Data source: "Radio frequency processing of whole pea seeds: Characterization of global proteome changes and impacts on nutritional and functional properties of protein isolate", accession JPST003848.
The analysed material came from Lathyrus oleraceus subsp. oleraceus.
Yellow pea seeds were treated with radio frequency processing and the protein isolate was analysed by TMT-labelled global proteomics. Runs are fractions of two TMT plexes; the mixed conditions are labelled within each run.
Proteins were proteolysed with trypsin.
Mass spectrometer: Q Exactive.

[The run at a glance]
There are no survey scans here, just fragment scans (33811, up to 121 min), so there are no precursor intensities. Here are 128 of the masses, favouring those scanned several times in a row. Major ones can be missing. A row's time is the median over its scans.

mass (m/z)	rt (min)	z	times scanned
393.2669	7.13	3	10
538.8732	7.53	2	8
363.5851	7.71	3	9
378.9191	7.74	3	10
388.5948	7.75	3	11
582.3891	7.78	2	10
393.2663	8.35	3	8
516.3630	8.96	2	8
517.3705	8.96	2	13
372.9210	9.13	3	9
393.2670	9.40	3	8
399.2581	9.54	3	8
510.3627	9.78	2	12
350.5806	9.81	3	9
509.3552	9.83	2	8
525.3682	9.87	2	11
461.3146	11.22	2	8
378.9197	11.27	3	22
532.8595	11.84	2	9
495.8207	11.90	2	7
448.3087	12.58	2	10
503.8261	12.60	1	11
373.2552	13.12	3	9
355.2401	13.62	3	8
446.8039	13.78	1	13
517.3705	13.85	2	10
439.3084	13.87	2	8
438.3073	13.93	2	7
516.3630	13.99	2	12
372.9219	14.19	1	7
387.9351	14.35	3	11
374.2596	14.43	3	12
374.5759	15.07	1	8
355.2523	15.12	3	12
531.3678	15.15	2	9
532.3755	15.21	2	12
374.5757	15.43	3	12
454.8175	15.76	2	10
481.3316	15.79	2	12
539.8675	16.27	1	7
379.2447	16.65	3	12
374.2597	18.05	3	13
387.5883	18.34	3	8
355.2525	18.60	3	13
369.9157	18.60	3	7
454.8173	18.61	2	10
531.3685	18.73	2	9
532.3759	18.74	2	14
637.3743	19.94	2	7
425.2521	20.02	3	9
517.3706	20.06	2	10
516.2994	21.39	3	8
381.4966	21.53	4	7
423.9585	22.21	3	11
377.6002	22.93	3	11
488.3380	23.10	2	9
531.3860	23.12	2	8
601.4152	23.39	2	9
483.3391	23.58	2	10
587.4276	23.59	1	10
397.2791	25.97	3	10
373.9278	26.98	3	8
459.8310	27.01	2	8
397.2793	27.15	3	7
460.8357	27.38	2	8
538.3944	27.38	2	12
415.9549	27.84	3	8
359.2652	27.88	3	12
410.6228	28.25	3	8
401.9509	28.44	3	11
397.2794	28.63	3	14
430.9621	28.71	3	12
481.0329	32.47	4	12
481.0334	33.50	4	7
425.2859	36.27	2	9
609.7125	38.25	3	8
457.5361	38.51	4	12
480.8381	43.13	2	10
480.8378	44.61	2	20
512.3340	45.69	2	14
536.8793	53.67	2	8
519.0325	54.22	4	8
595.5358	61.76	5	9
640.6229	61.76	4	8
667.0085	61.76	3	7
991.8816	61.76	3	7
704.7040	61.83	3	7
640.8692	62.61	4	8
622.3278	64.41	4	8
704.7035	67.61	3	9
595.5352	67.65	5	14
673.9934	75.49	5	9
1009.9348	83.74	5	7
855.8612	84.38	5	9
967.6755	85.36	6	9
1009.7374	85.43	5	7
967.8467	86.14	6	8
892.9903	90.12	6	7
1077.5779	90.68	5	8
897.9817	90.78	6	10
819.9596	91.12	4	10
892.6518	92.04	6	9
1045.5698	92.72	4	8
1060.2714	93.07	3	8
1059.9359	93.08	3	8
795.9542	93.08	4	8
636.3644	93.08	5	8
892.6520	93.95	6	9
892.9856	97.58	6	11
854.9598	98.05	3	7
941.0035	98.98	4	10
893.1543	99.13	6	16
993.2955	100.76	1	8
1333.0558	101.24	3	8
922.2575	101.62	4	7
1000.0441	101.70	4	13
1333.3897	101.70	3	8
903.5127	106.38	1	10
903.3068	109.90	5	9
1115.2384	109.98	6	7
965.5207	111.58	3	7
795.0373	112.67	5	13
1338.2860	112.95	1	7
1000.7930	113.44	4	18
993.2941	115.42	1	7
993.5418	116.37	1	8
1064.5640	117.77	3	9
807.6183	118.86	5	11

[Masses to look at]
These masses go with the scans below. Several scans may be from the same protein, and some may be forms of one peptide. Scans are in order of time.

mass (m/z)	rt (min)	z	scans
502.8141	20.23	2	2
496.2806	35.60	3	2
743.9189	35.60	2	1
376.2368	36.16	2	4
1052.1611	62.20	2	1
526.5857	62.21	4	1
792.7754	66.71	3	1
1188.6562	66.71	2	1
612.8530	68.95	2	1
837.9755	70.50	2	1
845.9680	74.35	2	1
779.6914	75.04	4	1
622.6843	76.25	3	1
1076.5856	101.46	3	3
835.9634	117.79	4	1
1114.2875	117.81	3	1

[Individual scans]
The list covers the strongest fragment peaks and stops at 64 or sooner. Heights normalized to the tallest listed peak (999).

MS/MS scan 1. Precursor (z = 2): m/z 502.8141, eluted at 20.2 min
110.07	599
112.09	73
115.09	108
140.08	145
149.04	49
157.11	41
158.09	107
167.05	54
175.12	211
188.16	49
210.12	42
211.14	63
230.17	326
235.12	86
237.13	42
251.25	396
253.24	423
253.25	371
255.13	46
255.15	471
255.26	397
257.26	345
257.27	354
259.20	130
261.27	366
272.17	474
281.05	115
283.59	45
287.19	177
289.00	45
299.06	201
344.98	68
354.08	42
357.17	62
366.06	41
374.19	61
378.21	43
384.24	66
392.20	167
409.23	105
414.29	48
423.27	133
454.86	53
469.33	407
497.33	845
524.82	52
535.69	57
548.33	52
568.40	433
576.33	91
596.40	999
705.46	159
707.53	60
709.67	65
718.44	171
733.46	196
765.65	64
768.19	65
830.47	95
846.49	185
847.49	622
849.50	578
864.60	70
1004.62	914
Call: [TMT6plex]-GPLVHPR (near certain)
Source protein: Legumin J (LEGJ, P05692)
Labelled peaks:
110.07	599	immonium H
112.09	73	immonium R-NH3
115.09	108	?
140.08	145	?
149.04	49	?
157.11	41	y1-H2O
158.09	107	y1-NH3
167.05	54	?
175.12	211	y1
188.16	49	?
210.12	42	?
211.14	63	?
230.17	326	tag ion
235.12	86	?
237.13	42	?
251.25	396	?
253.24	423	?
253.25	371	?
255.13	46	?
255.15	471	y2-NH3
255.26	397	?
257.26	345	?
257.27	354	?
259.20	130	a1
261.27	366	?
272.17	474	y2
281.05	115	?
283.59	45	?
287.19	177	b1
289.00	45	?
299.06	201	?
344.98	68	?
354.08	42	?
357.17	62	?
366.06	41	?
374.19	61	?
378.21	43	?
384.24	66	b2
392.20	167	y3-NH3
409.23	105	y3
414.29	48	?
423.27	133	?
454.86	53	?
469.33	407	a3
497.33	845	b3
524.82	52	?
535.69	57	?
548.33	52	?
568.40	433	a4
576.33	91	?
596.40	999	b4
705.46	159	a5
707.53	60	?
709.67	65	?
718.44	171	y6
733.46	196	b5
765.65	64	?
768.19	65	?
830.47	95	?
846.49	185	?
847.49	622	?
849.50	578	?
864.60	70	?
1004.62	914	precursor

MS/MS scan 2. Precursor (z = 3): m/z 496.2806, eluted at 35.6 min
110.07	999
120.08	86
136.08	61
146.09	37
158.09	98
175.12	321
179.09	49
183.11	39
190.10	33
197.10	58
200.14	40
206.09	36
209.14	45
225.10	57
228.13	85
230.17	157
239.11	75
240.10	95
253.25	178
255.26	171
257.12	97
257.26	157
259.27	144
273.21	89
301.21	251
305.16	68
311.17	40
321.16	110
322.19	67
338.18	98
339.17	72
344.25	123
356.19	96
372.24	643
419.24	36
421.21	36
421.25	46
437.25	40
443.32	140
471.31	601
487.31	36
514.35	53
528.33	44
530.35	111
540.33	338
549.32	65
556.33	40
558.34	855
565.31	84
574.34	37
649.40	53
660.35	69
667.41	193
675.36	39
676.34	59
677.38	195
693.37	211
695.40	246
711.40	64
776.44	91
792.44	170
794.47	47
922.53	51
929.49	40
Call: no confident match

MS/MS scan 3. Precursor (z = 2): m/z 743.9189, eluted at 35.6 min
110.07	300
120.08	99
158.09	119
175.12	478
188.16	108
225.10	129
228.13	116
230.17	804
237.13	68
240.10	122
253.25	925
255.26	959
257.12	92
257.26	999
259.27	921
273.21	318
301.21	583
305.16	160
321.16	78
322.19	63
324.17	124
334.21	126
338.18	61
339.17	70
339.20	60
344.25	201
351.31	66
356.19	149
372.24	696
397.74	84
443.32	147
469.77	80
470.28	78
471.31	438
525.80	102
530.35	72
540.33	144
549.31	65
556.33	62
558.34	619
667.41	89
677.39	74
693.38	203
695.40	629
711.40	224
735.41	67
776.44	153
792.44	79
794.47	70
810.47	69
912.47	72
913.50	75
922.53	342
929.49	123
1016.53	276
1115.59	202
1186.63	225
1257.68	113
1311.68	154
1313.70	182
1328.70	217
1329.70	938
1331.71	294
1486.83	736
Call: no confident match

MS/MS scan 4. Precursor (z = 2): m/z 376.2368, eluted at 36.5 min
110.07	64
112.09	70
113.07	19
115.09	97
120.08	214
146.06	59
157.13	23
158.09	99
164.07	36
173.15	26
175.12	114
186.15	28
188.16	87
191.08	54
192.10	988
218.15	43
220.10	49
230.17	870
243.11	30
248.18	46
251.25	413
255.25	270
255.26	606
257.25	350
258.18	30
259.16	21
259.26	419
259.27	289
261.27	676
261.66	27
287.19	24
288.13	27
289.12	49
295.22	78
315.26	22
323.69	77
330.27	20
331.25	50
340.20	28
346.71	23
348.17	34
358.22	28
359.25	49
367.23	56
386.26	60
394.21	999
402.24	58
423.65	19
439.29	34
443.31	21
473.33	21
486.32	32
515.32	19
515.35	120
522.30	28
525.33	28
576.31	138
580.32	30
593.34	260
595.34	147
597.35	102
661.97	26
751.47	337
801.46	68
Call: unassigned

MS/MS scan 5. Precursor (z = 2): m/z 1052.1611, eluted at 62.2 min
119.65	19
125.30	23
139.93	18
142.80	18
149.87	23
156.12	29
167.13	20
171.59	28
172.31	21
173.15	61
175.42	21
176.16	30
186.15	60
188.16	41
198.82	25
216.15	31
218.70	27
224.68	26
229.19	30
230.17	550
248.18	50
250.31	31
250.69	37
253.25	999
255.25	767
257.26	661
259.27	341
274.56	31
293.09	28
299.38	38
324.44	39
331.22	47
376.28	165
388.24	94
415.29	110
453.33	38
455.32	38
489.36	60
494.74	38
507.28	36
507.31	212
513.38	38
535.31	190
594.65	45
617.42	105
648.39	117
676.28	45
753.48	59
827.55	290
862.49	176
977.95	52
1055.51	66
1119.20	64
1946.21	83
Call: [TMT6plex]-TGFLVDGK[TMT6plex]PIQLK[TMT6plex] (near certain)
Source protein: Pyruvate kinase (KIW84_011328, A0A9D4YNY4)
Labelled peaks:
119.65	19	?
125.30	23	?
139.93	18	?
142.80	18	?
149.87	23	?
156.12	29	?
167.13	20	?
171.59	28	?
172.31	21	?
173.15	61	?
175.42	21	?
176.16	30	?
186.15	60	?
188.16	41	?
198.82	25	?
216.15	31	?
218.70	27	?
224.68	26	?
229.19	30	?
230.17	550	tag ion
248.18	50	?
250.31	31	?
250.69	37	?
253.25	999	?
255.25	767	?
257.26	661	?
259.27	341	?
274.56	31	?
293.09	28	?
299.38	38	?
324.44	39	?
331.22	47	b1
376.28	165	y1
388.24	94	b2
415.29	110	?
453.33	38	?
455.32	38	?
489.36	60	y2
494.74	38	?
507.28	36	?
507.31	212	a3
513.38	38	?
535.31	190	b3
594.65	45	?
617.42	105	y3
648.39	117	b4
676.28	45	?
753.48	59	?
827.55	290	y5
862.49	176	b6
977.95	52	?
1055.51	66	?
1119.20	64	?
1946.21	83	?

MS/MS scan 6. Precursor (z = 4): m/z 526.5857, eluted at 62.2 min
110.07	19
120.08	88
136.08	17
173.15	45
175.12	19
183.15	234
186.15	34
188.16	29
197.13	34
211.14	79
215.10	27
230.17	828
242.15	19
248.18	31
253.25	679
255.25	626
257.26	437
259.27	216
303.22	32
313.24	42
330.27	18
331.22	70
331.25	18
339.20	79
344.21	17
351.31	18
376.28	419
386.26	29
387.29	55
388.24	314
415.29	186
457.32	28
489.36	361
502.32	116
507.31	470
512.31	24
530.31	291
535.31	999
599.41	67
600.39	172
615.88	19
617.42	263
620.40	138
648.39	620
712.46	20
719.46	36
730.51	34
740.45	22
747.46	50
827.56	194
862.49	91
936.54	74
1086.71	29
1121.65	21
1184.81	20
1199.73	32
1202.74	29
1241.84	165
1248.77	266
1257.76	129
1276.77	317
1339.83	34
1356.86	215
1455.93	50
Same neutral mass as scan 5, at another charge and at about the same time. Shared peaks include that scan's b2, b3, b4, b6, y1, y2, y3 and y5.
Call: [TMT6plex]-TGFLVDGK[TMT6plex]PIQLK[TMT6plex] (near certain)
Source protein: Pyruvate kinase (KIW84_011328, A0A9D4YNY4)
Labelled peaks:
110.07	19	?
120.08	88	immonium F
136.08	17	?
173.15	45	?
175.12	19	?
183.15	234	internal-PI-CO
186.15	34	?
188.16	29	?
197.13	34	?
211.14	79	internal-PI
215.10	27	internal-VD
230.17	828	tag ion
242.15	19	internal-IQ
248.18	31	?
253.25	679	?
255.25	626	?
257.26	437	?
259.27	216	?
303.22	32	a1
313.24	42	?
330.27	18	?
331.22	70	b1
331.25	18	?
339.20	79	internal-PIQ
344.21	17	?
351.31	18	?
376.28	419	y1
386.26	29	?
387.29	55	internal-GK[TMT6plex]-CO
388.24	314	b2
415.29	186	internal-GK[TMT6plex]
457.32	28	?
489.36	361	y2
502.32	116	?
507.31	470	a3
512.31	24	?
530.31	291	internal-DGK[TMT6plex]
535.31	999	b3
599.41	67	y3-H2O
600.39	172	y3-NH3
615.88	19	?
617.42	263	y3
620.40	138	a4
648.39	620	b4
712.46	20	?
719.46	36	y9-H2O^2+
730.51	34	y4
740.45	22	?
747.46	50	b5
827.56	194	y5
862.49	91	b6
936.54	74	?
1086.71	29	?
1121.65	21	?
1184.81	20	y6
1199.73	32	?
1202.74	29	?
1241.84	165	y7
1248.77	266	a8
1257.76	129	?
1276.77	317	b8
1339.83	34	y8-NH3
1356.86	215	y8
1455.93	50	y9

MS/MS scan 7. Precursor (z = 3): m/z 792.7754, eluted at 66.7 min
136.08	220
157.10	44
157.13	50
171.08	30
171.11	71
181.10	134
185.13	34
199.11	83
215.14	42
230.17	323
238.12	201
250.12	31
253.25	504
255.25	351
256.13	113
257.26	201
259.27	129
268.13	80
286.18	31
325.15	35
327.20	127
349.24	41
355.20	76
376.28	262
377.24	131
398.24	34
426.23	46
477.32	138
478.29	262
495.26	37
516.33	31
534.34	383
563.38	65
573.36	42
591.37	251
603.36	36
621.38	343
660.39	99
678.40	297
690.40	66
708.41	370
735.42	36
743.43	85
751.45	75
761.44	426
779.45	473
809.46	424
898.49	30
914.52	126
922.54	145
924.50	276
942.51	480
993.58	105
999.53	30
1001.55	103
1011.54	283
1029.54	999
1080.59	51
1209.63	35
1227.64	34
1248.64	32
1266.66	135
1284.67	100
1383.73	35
Call: [TMT6plex]-FTISTYSPTGVAITSSGTK[TMT6plex] (near certain)
Source protein: Outer plastidial membrane protein porin (POR1, P42054)
Labelled peaks:
136.08	220	immonium Y
157.10	44	internal-GV
157.13	50	internal-AI-CO
171.08	30	?
171.11	71	internal-VA
181.10	134	internal-PT-H2O
185.13	34	internal-AI
199.11	83	internal-PT
215.14	42	internal-TI
230.17	323	tag ion
238.12	201	internal-PTG-H2O
250.12	31	?
253.25	504	?
255.25	351	?
256.13	113	internal-PTG
257.26	201	?
259.27	129	?
268.13	80	?
286.18	31	internal-AIT
325.15	35	?
327.20	127	?
349.24	41	a1
355.20	76	internal-PTGV
376.28	262	y1
377.24	131	b1
398.24	34	?
426.23	46	internal-PTGVA
477.32	138	y2
478.29	262	b2
495.26	37	?
516.33	31	y3-H2O
534.34	383	y3
563.38	65	a3
573.36	42	b3-H2O
591.37	251	b3
603.36	36	y4-H2O
621.38	343	y4
660.39	99	b4-H2O
678.40	297	b4
690.40	66	y5-H2O
708.41	370	y5
735.42	36	?
743.43	85	?
751.45	75	a5
761.44	426	b5-H2O
779.45	473	b5
809.46	424	y6
898.49	30	?
914.52	126	a6
922.54	145	y7
924.50	276	b6-H2O
942.51	480	b6
993.58	105	y8
999.53	30	?
1001.55	103	a7
1011.54	283	b7-H2O
1029.54	999	b7
1080.59	51	?
1209.63	35	b9-H2O
1227.64	34	b9
1248.64	32	?
1266.66	135	b10-H2O
1284.67	100	b10
1383.73	35	b11

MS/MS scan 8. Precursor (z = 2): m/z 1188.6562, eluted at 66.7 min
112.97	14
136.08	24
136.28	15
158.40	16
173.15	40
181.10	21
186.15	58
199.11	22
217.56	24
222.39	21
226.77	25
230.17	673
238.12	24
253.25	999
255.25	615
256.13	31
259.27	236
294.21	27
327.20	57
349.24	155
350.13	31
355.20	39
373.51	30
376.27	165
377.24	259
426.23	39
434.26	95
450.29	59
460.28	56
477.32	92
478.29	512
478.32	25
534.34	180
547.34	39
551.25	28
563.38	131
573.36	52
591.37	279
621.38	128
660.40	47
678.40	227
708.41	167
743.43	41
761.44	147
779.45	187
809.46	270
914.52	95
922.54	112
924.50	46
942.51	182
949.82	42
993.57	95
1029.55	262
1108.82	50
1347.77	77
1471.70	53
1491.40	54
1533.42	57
Same neutral mass as scan 7, in a different charge state and at about the same time. Shared peaks include scan 7's y1, y2, y3, y4, y5, y6, y7 and y8.
Call: [TMT6plex]-FTISTYSPTGVAITSSGTK[TMT6plex] (near certain)
Source protein: Outer plastidial membrane protein porin (POR1, P42054)
Labelled peaks:
112.97	14	?
136.08	24	immonium Y
136.28	15	?
158.40	16	?
173.15	40	?
181.10	21	internal-PT-H2O
186.15	58	?
199.11	22	internal-PT
217.56	24	?
222.39	21	?
226.77	25	?
230.17	673	tag ion
238.12	24	internal-PTG-H2O
253.25	999	?
255.25	615	?
256.13	31	internal-PTG
259.27	236	?
294.21	27	?
327.20	57	?
349.24	155	a1
350.13	31	?
355.20	39	internal-PTGV
373.51	30	?
376.27	165	y1
377.24	259	b1
426.23	39	internal-PTGVA
434.26	95	?
450.29	59	a2
460.28	56	b2-H2O
477.32	92	y2
478.29	512	b2
478.32	25	?
534.34	180	y3
547.34	39	?
551.25	28	?
563.38	131	a3
573.36	52	b3-H2O
591.37	279	b3
621.38	128	y4
660.40	47	b4-H2O
678.40	227	b4
708.41	167	y5
743.43	41	?
761.44	147	b5-H2O
779.45	187	b5
809.46	270	y6
914.52	95	a6
922.54	112	y7
924.50	46	b6-H2O
942.51	182	b6
949.82	42	?
993.57	95	y8
1029.55	262	b7
1108.82	50	?
1347.77	77	y12
1471.70	53	?
1491.40	54	?
1533.42	57	?

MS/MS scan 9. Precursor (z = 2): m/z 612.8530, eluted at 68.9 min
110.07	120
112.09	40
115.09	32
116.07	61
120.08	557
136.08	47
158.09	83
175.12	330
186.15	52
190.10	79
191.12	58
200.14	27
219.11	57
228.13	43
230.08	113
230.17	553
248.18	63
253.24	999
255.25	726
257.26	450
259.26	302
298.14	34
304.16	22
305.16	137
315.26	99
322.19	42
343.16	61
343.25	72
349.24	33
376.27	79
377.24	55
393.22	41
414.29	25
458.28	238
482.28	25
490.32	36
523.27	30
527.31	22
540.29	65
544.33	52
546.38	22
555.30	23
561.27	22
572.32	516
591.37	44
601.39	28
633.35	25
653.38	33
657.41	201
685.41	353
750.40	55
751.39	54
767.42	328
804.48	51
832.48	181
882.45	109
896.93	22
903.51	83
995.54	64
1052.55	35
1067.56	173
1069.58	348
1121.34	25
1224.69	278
Call: [TMT6plex]-IDNIFAFR (near certain)
Source protein: Insulin-degrading enzyme-like 1 (KIW84_032490, A0A9D4XV03)
Labelled peaks:
110.07	120	?
112.09	40	immonium R-NH3
115.09	32	?
116.07	61	?
120.08	557	immonium F
136.08	47	?
158.09	83	y1-NH3
175.12	330	y1
186.15	52	?
190.10	79	?
191.12	58	?
200.14	27	?
219.11	57	?
228.13	43	?
230.08	113	?
230.17	553	tag ion
248.18	63	?
253.24	999	?
255.25	726	?
257.26	450	?
259.26	302	?
298.14	34	?
304.16	22	?
305.16	137	y2-NH3
315.26	99	a1
322.19	42	y2
343.16	61	internal-DNI
343.25	72	b1
349.24	33	?
376.27	79	?
377.24	55	?
393.22	41	y3
414.29	25	?
458.28	238	b2
482.28	25	?
490.32	36	?
523.27	30	y4-NH3
527.31	22	?
540.29	65	y4
544.33	52	a3
546.38	22	?
555.30	23	b3-NH3
561.27	22	?
572.32	516	b3
591.37	44	?
601.39	28	?
633.35	25	?
653.38	33	y5
657.41	201	a4
685.41	353	b4
750.40	55	y6-NH3
751.39	54	?
767.42	328	y6
804.48	51	a5
832.48	181	b5
882.45	109	y7
896.93	22	?
903.51	83	b6
995.54	64	?
1052.55	35	?
1067.56	173	?
1069.58	348	?
1121.34	25	?
1224.69	278	precursor

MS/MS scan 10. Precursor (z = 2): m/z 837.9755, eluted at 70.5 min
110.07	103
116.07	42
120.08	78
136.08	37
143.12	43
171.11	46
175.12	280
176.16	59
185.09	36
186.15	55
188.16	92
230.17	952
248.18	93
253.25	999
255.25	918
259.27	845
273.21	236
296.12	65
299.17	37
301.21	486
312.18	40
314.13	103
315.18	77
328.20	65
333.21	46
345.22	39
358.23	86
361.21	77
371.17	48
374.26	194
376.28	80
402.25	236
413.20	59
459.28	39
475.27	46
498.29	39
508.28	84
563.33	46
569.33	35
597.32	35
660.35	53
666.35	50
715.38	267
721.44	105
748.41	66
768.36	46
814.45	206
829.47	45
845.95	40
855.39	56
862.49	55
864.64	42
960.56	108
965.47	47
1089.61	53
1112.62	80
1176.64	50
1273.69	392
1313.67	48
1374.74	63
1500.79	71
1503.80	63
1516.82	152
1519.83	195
Call: [TMT6plex]-ATPSEVLANAFGLR (near certain)
Source protein: Legumin J (LEGJ, P05692)
Labelled peaks:
110.07	103	?
116.07	42	?
120.08	78	immonium F
136.08	37	?
143.12	43	?
171.11	46	?
175.12	280	y1
176.16	59	?
185.09	36	?
186.15	55	?
188.16	92	?
230.17	952	tag ion
248.18	93	?
253.25	999	?
255.25	918	?
259.27	845	?
273.21	236	a1
296.12	65	internal-PSE-H2O
299.17	37	internal-LAN
301.21	486	b1
312.18	40	?
314.13	103	internal-PSE
315.18	77	?
328.20	65	y3-NH3
333.21	46	?
345.22	39	y3
358.23	86	?
361.21	77	?
371.17	48	?
374.26	194	a2
376.28	80	?
402.25	236	b2
413.20	59	internal-PSEV
459.28	39	?
475.27	46	y4-NH3
498.29	39	?
508.28	84	?
563.33	46	y5
569.33	35	?
597.32	35	internal-PSEVLA
660.35	53	y6-NH3
666.35	50	?
715.38	267	b5
721.44	105	?
748.41	66	y7
768.36	46	?
814.45	206	b6
829.47	45	?
845.95	40	?
855.39	56	?
862.49	55	?
864.64	42	?
960.56	108	y9
965.47	47	?
1089.61	53	y10
1112.62	80	b9
1176.64	50	y11
1273.69	392	y12
1313.67	48	?
1374.74	63	y13
1500.79	71	?
1503.80	63	?
1516.82	152	?
1519.83	195	?

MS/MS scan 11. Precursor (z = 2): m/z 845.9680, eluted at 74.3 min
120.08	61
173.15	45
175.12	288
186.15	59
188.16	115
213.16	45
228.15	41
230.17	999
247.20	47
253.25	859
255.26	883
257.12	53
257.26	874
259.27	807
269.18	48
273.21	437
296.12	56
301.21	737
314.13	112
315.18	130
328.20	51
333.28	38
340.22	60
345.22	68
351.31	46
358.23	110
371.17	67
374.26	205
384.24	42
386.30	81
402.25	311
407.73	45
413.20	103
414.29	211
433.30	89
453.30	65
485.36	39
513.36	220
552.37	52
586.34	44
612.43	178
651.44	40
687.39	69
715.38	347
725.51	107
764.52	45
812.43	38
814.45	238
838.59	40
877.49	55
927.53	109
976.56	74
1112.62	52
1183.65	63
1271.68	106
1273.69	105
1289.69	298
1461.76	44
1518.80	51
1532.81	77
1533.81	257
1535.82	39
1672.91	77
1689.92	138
Call: none found

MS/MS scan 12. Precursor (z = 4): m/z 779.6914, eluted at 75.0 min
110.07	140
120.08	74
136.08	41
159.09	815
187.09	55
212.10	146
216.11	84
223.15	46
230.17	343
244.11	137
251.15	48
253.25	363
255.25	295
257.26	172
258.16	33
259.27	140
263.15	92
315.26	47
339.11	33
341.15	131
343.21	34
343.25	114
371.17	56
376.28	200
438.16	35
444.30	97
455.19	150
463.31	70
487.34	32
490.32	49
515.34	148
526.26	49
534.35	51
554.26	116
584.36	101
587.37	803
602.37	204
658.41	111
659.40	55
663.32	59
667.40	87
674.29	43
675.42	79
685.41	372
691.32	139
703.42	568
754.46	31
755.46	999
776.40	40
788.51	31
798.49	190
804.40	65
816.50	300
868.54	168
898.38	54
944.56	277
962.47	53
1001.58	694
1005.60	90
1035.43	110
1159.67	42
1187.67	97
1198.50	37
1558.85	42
Call: [TMT6plex]-ITASTIQGWVLSAPNENVHLPAPNK[TMT6plex] (near certain)
Source protein: Insulin-degrading enzyme-like 1 (KIW84_032490, A0A9D4XV03)
Labelled peaks:
110.07	140	immonium H
120.08	74	?
136.08	41	?
159.09	815	immonium W
187.09	55	?
212.10	146	internal-PN
216.11	84	internal-GW-CO
223.15	46	internal-HL-CO
230.17	343	tag ion
244.11	137	internal-GW
251.15	48	internal-HL
253.25	363	?
255.25	295	?
257.26	172	?
258.16	33	?
259.27	140	?
263.15	92	?
315.26	47	a1
339.11	33	?
341.15	131	internal-PNE
343.21	34	?
343.25	114	b1
371.17	56	?
376.28	200	y1
438.16	35	?
444.30	97	b2
455.19	150	internal-PNEN
463.31	70	?
487.34	32	a3
490.32	49	y2
515.34	148	b3
526.26	49	?
534.35	51	?
554.26	116	internal-PNENV
584.36	101	b4-H2O
587.37	803	y3
602.37	204	b4
658.41	111	y4
659.40	55	?
663.32	59	?
667.40	87	?
674.29	43	?
675.42	79	a5
685.41	372	b5-H2O
691.32	139	internal-PNENVH
703.42	568	b5
754.46	31	?
755.46	999	y5
776.40	40	?
788.51	31	a6
798.49	190	b6-H2O
804.40	65	?
816.50	300	b6
868.54	168	y6
898.38	54	?
944.56	277	b7
962.47	53	?
1001.58	694	b8
1005.60	90	y7
1035.43	110	?
1159.67	42	a9
1187.67	97	b9
1198.50	37	?
1558.85	42	y12

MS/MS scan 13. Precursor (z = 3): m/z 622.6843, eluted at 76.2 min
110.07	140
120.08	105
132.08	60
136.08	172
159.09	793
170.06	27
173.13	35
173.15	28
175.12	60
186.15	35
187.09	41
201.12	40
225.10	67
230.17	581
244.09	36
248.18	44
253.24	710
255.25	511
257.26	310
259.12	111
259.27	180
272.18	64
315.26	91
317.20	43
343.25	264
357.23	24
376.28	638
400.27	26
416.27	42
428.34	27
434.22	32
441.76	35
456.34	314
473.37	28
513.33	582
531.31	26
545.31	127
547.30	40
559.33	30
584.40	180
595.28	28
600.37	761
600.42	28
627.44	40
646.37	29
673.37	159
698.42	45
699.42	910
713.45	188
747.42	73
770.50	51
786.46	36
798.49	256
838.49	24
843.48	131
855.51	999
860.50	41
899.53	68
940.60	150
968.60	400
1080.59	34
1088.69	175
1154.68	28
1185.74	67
Call: [TMT6plex]-SVEQLGYITVLMQR (very likely)
Source protein: Insulin-degrading enzyme-like 1 (KIW84_032490, A0A9D4XV03)
Labelled peaks:
110.07	140	?
120.08	105	?
132.08	60	?
136.08	172	immonium Y
159.09	793	?
170.06	27	?
173.13	35	?
173.15	28	?
175.12	60	y1
186.15	35	?
187.09	41	?
201.12	40	?
225.10	67	?
230.17	581	tag ion
244.09	36	?
248.18	44	?
253.24	710	?
255.25	511	?
257.26	310	?
259.12	111	?
259.27	180	?
272.18	64	?
315.26	91	?
317.20	43	b1
343.25	264	?
357.23	24	?
376.28	638	?
400.27	26	?
416.27	42	b2
428.34	27	?
434.22	32	y3
441.76	35	?
456.34	314	?
473.37	28	?
513.33	582	?
531.31	26	?
545.31	127	b3
547.30	40	y4
559.33	30	?
584.40	180	?
595.28	28	?
600.37	761	?
600.42	28	?
627.44	40	?
646.37	29	y5
673.37	159	b4
698.42	45	?
699.42	910	?
713.45	188	?
747.42	73	y6
770.50	51	?
786.46	36	b5
798.49	256	?
838.49	24	?
843.48	131	b6
855.51	999	?
860.50	41	y7
899.53	68	?
940.60	150	?
968.60	400	?
1080.59	34	y9
1088.69	175	?
1154.68	28	?
1185.74	67	?
Looks chimeric with: [TMT6plex]-LLQDVGLWISHK[TMT6plex], 3+, precursor 623.05. Ions: 376.28 y1, 456.34 b2, 513.33 y2, 584.40 b3, 600.37 y3, 699.42 b4, 713.45 y4, 798.49 b5, 855.51 b6, 899.53 y5, 968.60 b7, 1154.68 b8

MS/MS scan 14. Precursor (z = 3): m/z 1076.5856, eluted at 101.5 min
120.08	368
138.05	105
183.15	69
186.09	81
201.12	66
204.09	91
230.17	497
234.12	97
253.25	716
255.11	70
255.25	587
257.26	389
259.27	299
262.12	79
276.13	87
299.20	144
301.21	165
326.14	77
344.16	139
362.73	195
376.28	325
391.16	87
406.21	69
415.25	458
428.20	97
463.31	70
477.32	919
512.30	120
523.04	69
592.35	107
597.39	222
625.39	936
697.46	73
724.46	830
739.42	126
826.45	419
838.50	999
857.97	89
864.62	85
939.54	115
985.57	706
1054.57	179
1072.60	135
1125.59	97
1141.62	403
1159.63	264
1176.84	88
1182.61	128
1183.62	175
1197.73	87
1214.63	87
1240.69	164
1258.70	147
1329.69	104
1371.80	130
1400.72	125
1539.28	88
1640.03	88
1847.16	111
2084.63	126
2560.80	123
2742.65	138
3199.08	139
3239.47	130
Call: [TMT6plex]-ANPIVNFSSVIGTNALAFGADISFDTK[TMT6plex] (near certain)
Source protein: Outer plastidial membrane protein porin (POR1, P42054)
Labelled peaks:
120.08	368	immonium F
138.05	105	?
183.15	69	?
186.09	81	internal-NA
201.12	66	internal-IS
204.09	91	?
230.17	497	tag ion
234.12	97	internal-NF-CO
253.25	716	?
255.11	70	?
255.25	587	?
257.26	389	?
259.27	299	?
262.12	79	internal-NF
276.13	87	internal-AFG
299.20	144	?
301.21	165	b1
326.14	77	?
344.16	139	internal-GTNA
362.73	195	?
376.28	325	y1
391.16	87	internal-FGAD
406.21	69	?
415.25	458	b2
428.20	97	?
463.31	70	?
477.32	919	y2
512.30	120	b3
523.04	69	?
592.35	107	y3
597.39	222	a4
625.39	936	b4
697.46	73	?
724.46	830	b5
739.42	126	y4
826.45	419	y5
838.50	999	b6
857.97	89	?
864.62	85	?
939.54	115	y6
985.57	706	b7
1054.57	179	y7
1072.60	135	b8
1125.59	97	y8
1141.62	403	b9-H2O
1159.63	264	b9
1176.84	88	?
1182.61	128	y9
1183.62	175	y9 M+1
1197.73	87	?
1214.63	87	?
1240.69	164	b10-H2O
1258.70	147	b10
1329.69	104	y10
1371.80	130	?
1400.72	125	y11
1539.28	88	?
1640.03	88	?
1847.16	111	?
2084.63	126	?
2560.80	123	?
2742.65	138	?
3199.08	139	?
3239.47	130	?

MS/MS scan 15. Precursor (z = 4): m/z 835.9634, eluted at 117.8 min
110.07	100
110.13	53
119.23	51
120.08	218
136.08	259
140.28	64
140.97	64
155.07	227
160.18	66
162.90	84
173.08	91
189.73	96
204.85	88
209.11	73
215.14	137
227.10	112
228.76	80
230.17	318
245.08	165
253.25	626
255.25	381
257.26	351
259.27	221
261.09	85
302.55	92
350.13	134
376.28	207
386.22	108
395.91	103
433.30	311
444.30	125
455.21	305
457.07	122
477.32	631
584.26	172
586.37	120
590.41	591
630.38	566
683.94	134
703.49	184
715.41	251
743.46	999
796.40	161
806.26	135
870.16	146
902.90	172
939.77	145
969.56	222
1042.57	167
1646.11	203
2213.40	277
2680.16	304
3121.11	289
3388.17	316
Call: [TMT6plex]-LTWLPELDELVSLTLMEFDYLITK[TMT6plex] (very likely)
Source protein: glutamate--tRNA ligase (KIW84_064246, A0A9D4WDU0)
Labelled peaks:
110.07	100	?
110.13	53	?
119.23	51	?
120.08	218	immonium F
136.08	259	immonium Y
140.28	64	?
140.97	64	?
155.07	227	?
160.18	66	?
162.90	84	?
173.08	91	?
189.73	96	?
204.85	88	?
209.11	73	?
215.14	137	?
227.10	112	?
228.76	80	?
230.17	318	tag ion
245.08	165	?
253.25	626	?
255.25	381	?
257.26	351	?
259.27	221	?
261.09	85	?
302.55	92	?
350.13	134	?
376.28	207	y1
386.22	108	?
395.91	103	?
433.30	311	?
444.30	125	b2
455.21	305	internal-PELD
457.07	122	?
477.32	631	y2
584.26	172	internal-PELDE
586.37	120	?
590.41	591	y3
630.38	566	b3
683.94	134	?
703.49	184	y4
715.41	251	?
743.46	999	b4
796.40	161	?
806.26	135	?
870.16	146	?
902.90	172	?
939.77	145	?
969.56	222	b6
1042.57	167	?
1646.11	203	?
2213.40	277	?
2680.16	304	?
3121.11	289	?
3388.17	316	?

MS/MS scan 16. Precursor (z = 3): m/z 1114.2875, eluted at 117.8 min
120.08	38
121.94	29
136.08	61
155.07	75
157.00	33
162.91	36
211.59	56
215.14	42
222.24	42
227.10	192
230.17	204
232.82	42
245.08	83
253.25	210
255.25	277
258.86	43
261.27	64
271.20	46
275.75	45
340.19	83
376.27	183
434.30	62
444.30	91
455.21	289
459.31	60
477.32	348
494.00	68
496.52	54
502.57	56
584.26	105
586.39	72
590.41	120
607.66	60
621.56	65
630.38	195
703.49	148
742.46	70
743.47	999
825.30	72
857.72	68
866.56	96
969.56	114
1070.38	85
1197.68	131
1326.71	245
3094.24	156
The same neutral mass as scan 15, at another charge and at about the same time. The peaks in common include scan 15's b2, b3, b4, b6, y1, y2, y3 and y4.
Call: [TMT6plex]-LTWLPELDELVSLTLMEFDYLITK[TMT6plex] (very likely)
Source protein: glutamate--tRNA ligase (KIW84_064246, A0A9D4WDU0)
Labelled peaks:
120.08	38	immonium F
121.94	29	?
136.08	61	immonium Y
155.07	75	?
157.00	33	?
162.91	36	?
211.59	56	?
215.14	42	internal-LT
222.24	42	?
227.10	192	internal-PE
230.17	204	tag ion
232.82	42	?
245.08	83	internal-DE
253.25	210	?
255.25	277	?
258.86	43	?
261.27	64	?
271.20	46	?
275.75	45	?
340.19	83	internal-LPE
376.27	183	y1
434.30	62	?
444.30	91	b2
455.21	289	internal-PELD
459.31	60	y2-H2O
477.32	348	y2
494.00	68	?
496.52	54	?
502.57	56	?
584.26	105	internal-PELDE
586.39	72	?
590.41	120	y3
607.66	60	?
621.56	65	?
630.38	195	b3
703.49	148	y4
742.46	70	?
743.47	999	b4
825.30	72	?
857.72	68	?
866.56	96	y5
969.56	114	b6
1070.38	85	?
1197.68	131	b8
1326.71	245	b9
3094.24	156	?

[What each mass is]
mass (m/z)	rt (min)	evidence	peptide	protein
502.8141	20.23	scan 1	[TMT6plex]-GPLVHPR	LEGJ
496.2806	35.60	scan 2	unlabelled	-
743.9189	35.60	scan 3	unlabelled	-
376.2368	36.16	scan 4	unlabelled	-
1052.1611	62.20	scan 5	[TMT6plex]-TGFLVDGK[TMT6plex]PIQLK[TMT6plex]	Pyruvate kinase (A0A9D4YNY4)
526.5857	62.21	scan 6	[TMT6plex]-TGFLVDGK[TMT6plex]PIQLK[TMT6plex]	Pyruvate kinase (A0A9D4YNY4)
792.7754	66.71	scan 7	[TMT6plex]-FTISTYSPTGVAITSSGTK[TMT6plex]	POR1
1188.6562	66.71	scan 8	[TMT6plex]-FTISTYSPTGVAITSSGTK[TMT6plex]	POR1
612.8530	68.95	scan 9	[TMT6plex]-IDNIFAFR	Insulin-degrading enzyme-like 1 (A0A9D4XV03)
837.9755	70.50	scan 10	[TMT6plex]-ATPSEVLANAFGLR	LEGJ
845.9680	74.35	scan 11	unlabelled	-
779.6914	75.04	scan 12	[TMT6plex]-ITASTIQGWVLSAPNENVHLPAPNK[TMT6plex]	Insulin-degrading enzyme-like 1 (A0A9D4XV03)
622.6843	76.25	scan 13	[TMT6plex]-SVEQLGYITVLMQR	Insulin-degrading enzyme-like 1 (A0A9D4XV03)
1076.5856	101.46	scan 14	[TMT6plex]-ANPIVNFSSVIGTNALAFGADISFDTK[TMT6plex]	POR1
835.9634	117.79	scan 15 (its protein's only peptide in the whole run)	[TMT6plex]-LTWLPELDELVSLTLMEFDYLITK[TMT6plex]	glutamate--tRNA ligase (A0A9D4WDU0) (rests on one peptide)
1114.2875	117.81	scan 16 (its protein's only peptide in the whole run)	[TMT6plex]-LTWLPELDELVSLTLMEFDYLITK[TMT6plex]	glutamate--tRNA ligase (A0A9D4WDU0) (rests on one peptide)

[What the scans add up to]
- Scans 1 and 10: 2 peptides of Legumin J (LEGJ, P05692). These scans cover residues 464-477 and 491-497 of its 503 residues.
- Scans 7, 8 and 14: 2 peptides of Outer plastidial membrane protein porin (POR1, P42054). These scans cover residues 29-47 and 125-151 of its 276 residues.
- Scans 9, 12 and 13: 3 peptides of Insulin-degrading enzyme-like 1 (KIW84_032490, A0A9D4XV03). These scans cover residues 461-485, 784-797 and 939-946 of its 964 residues.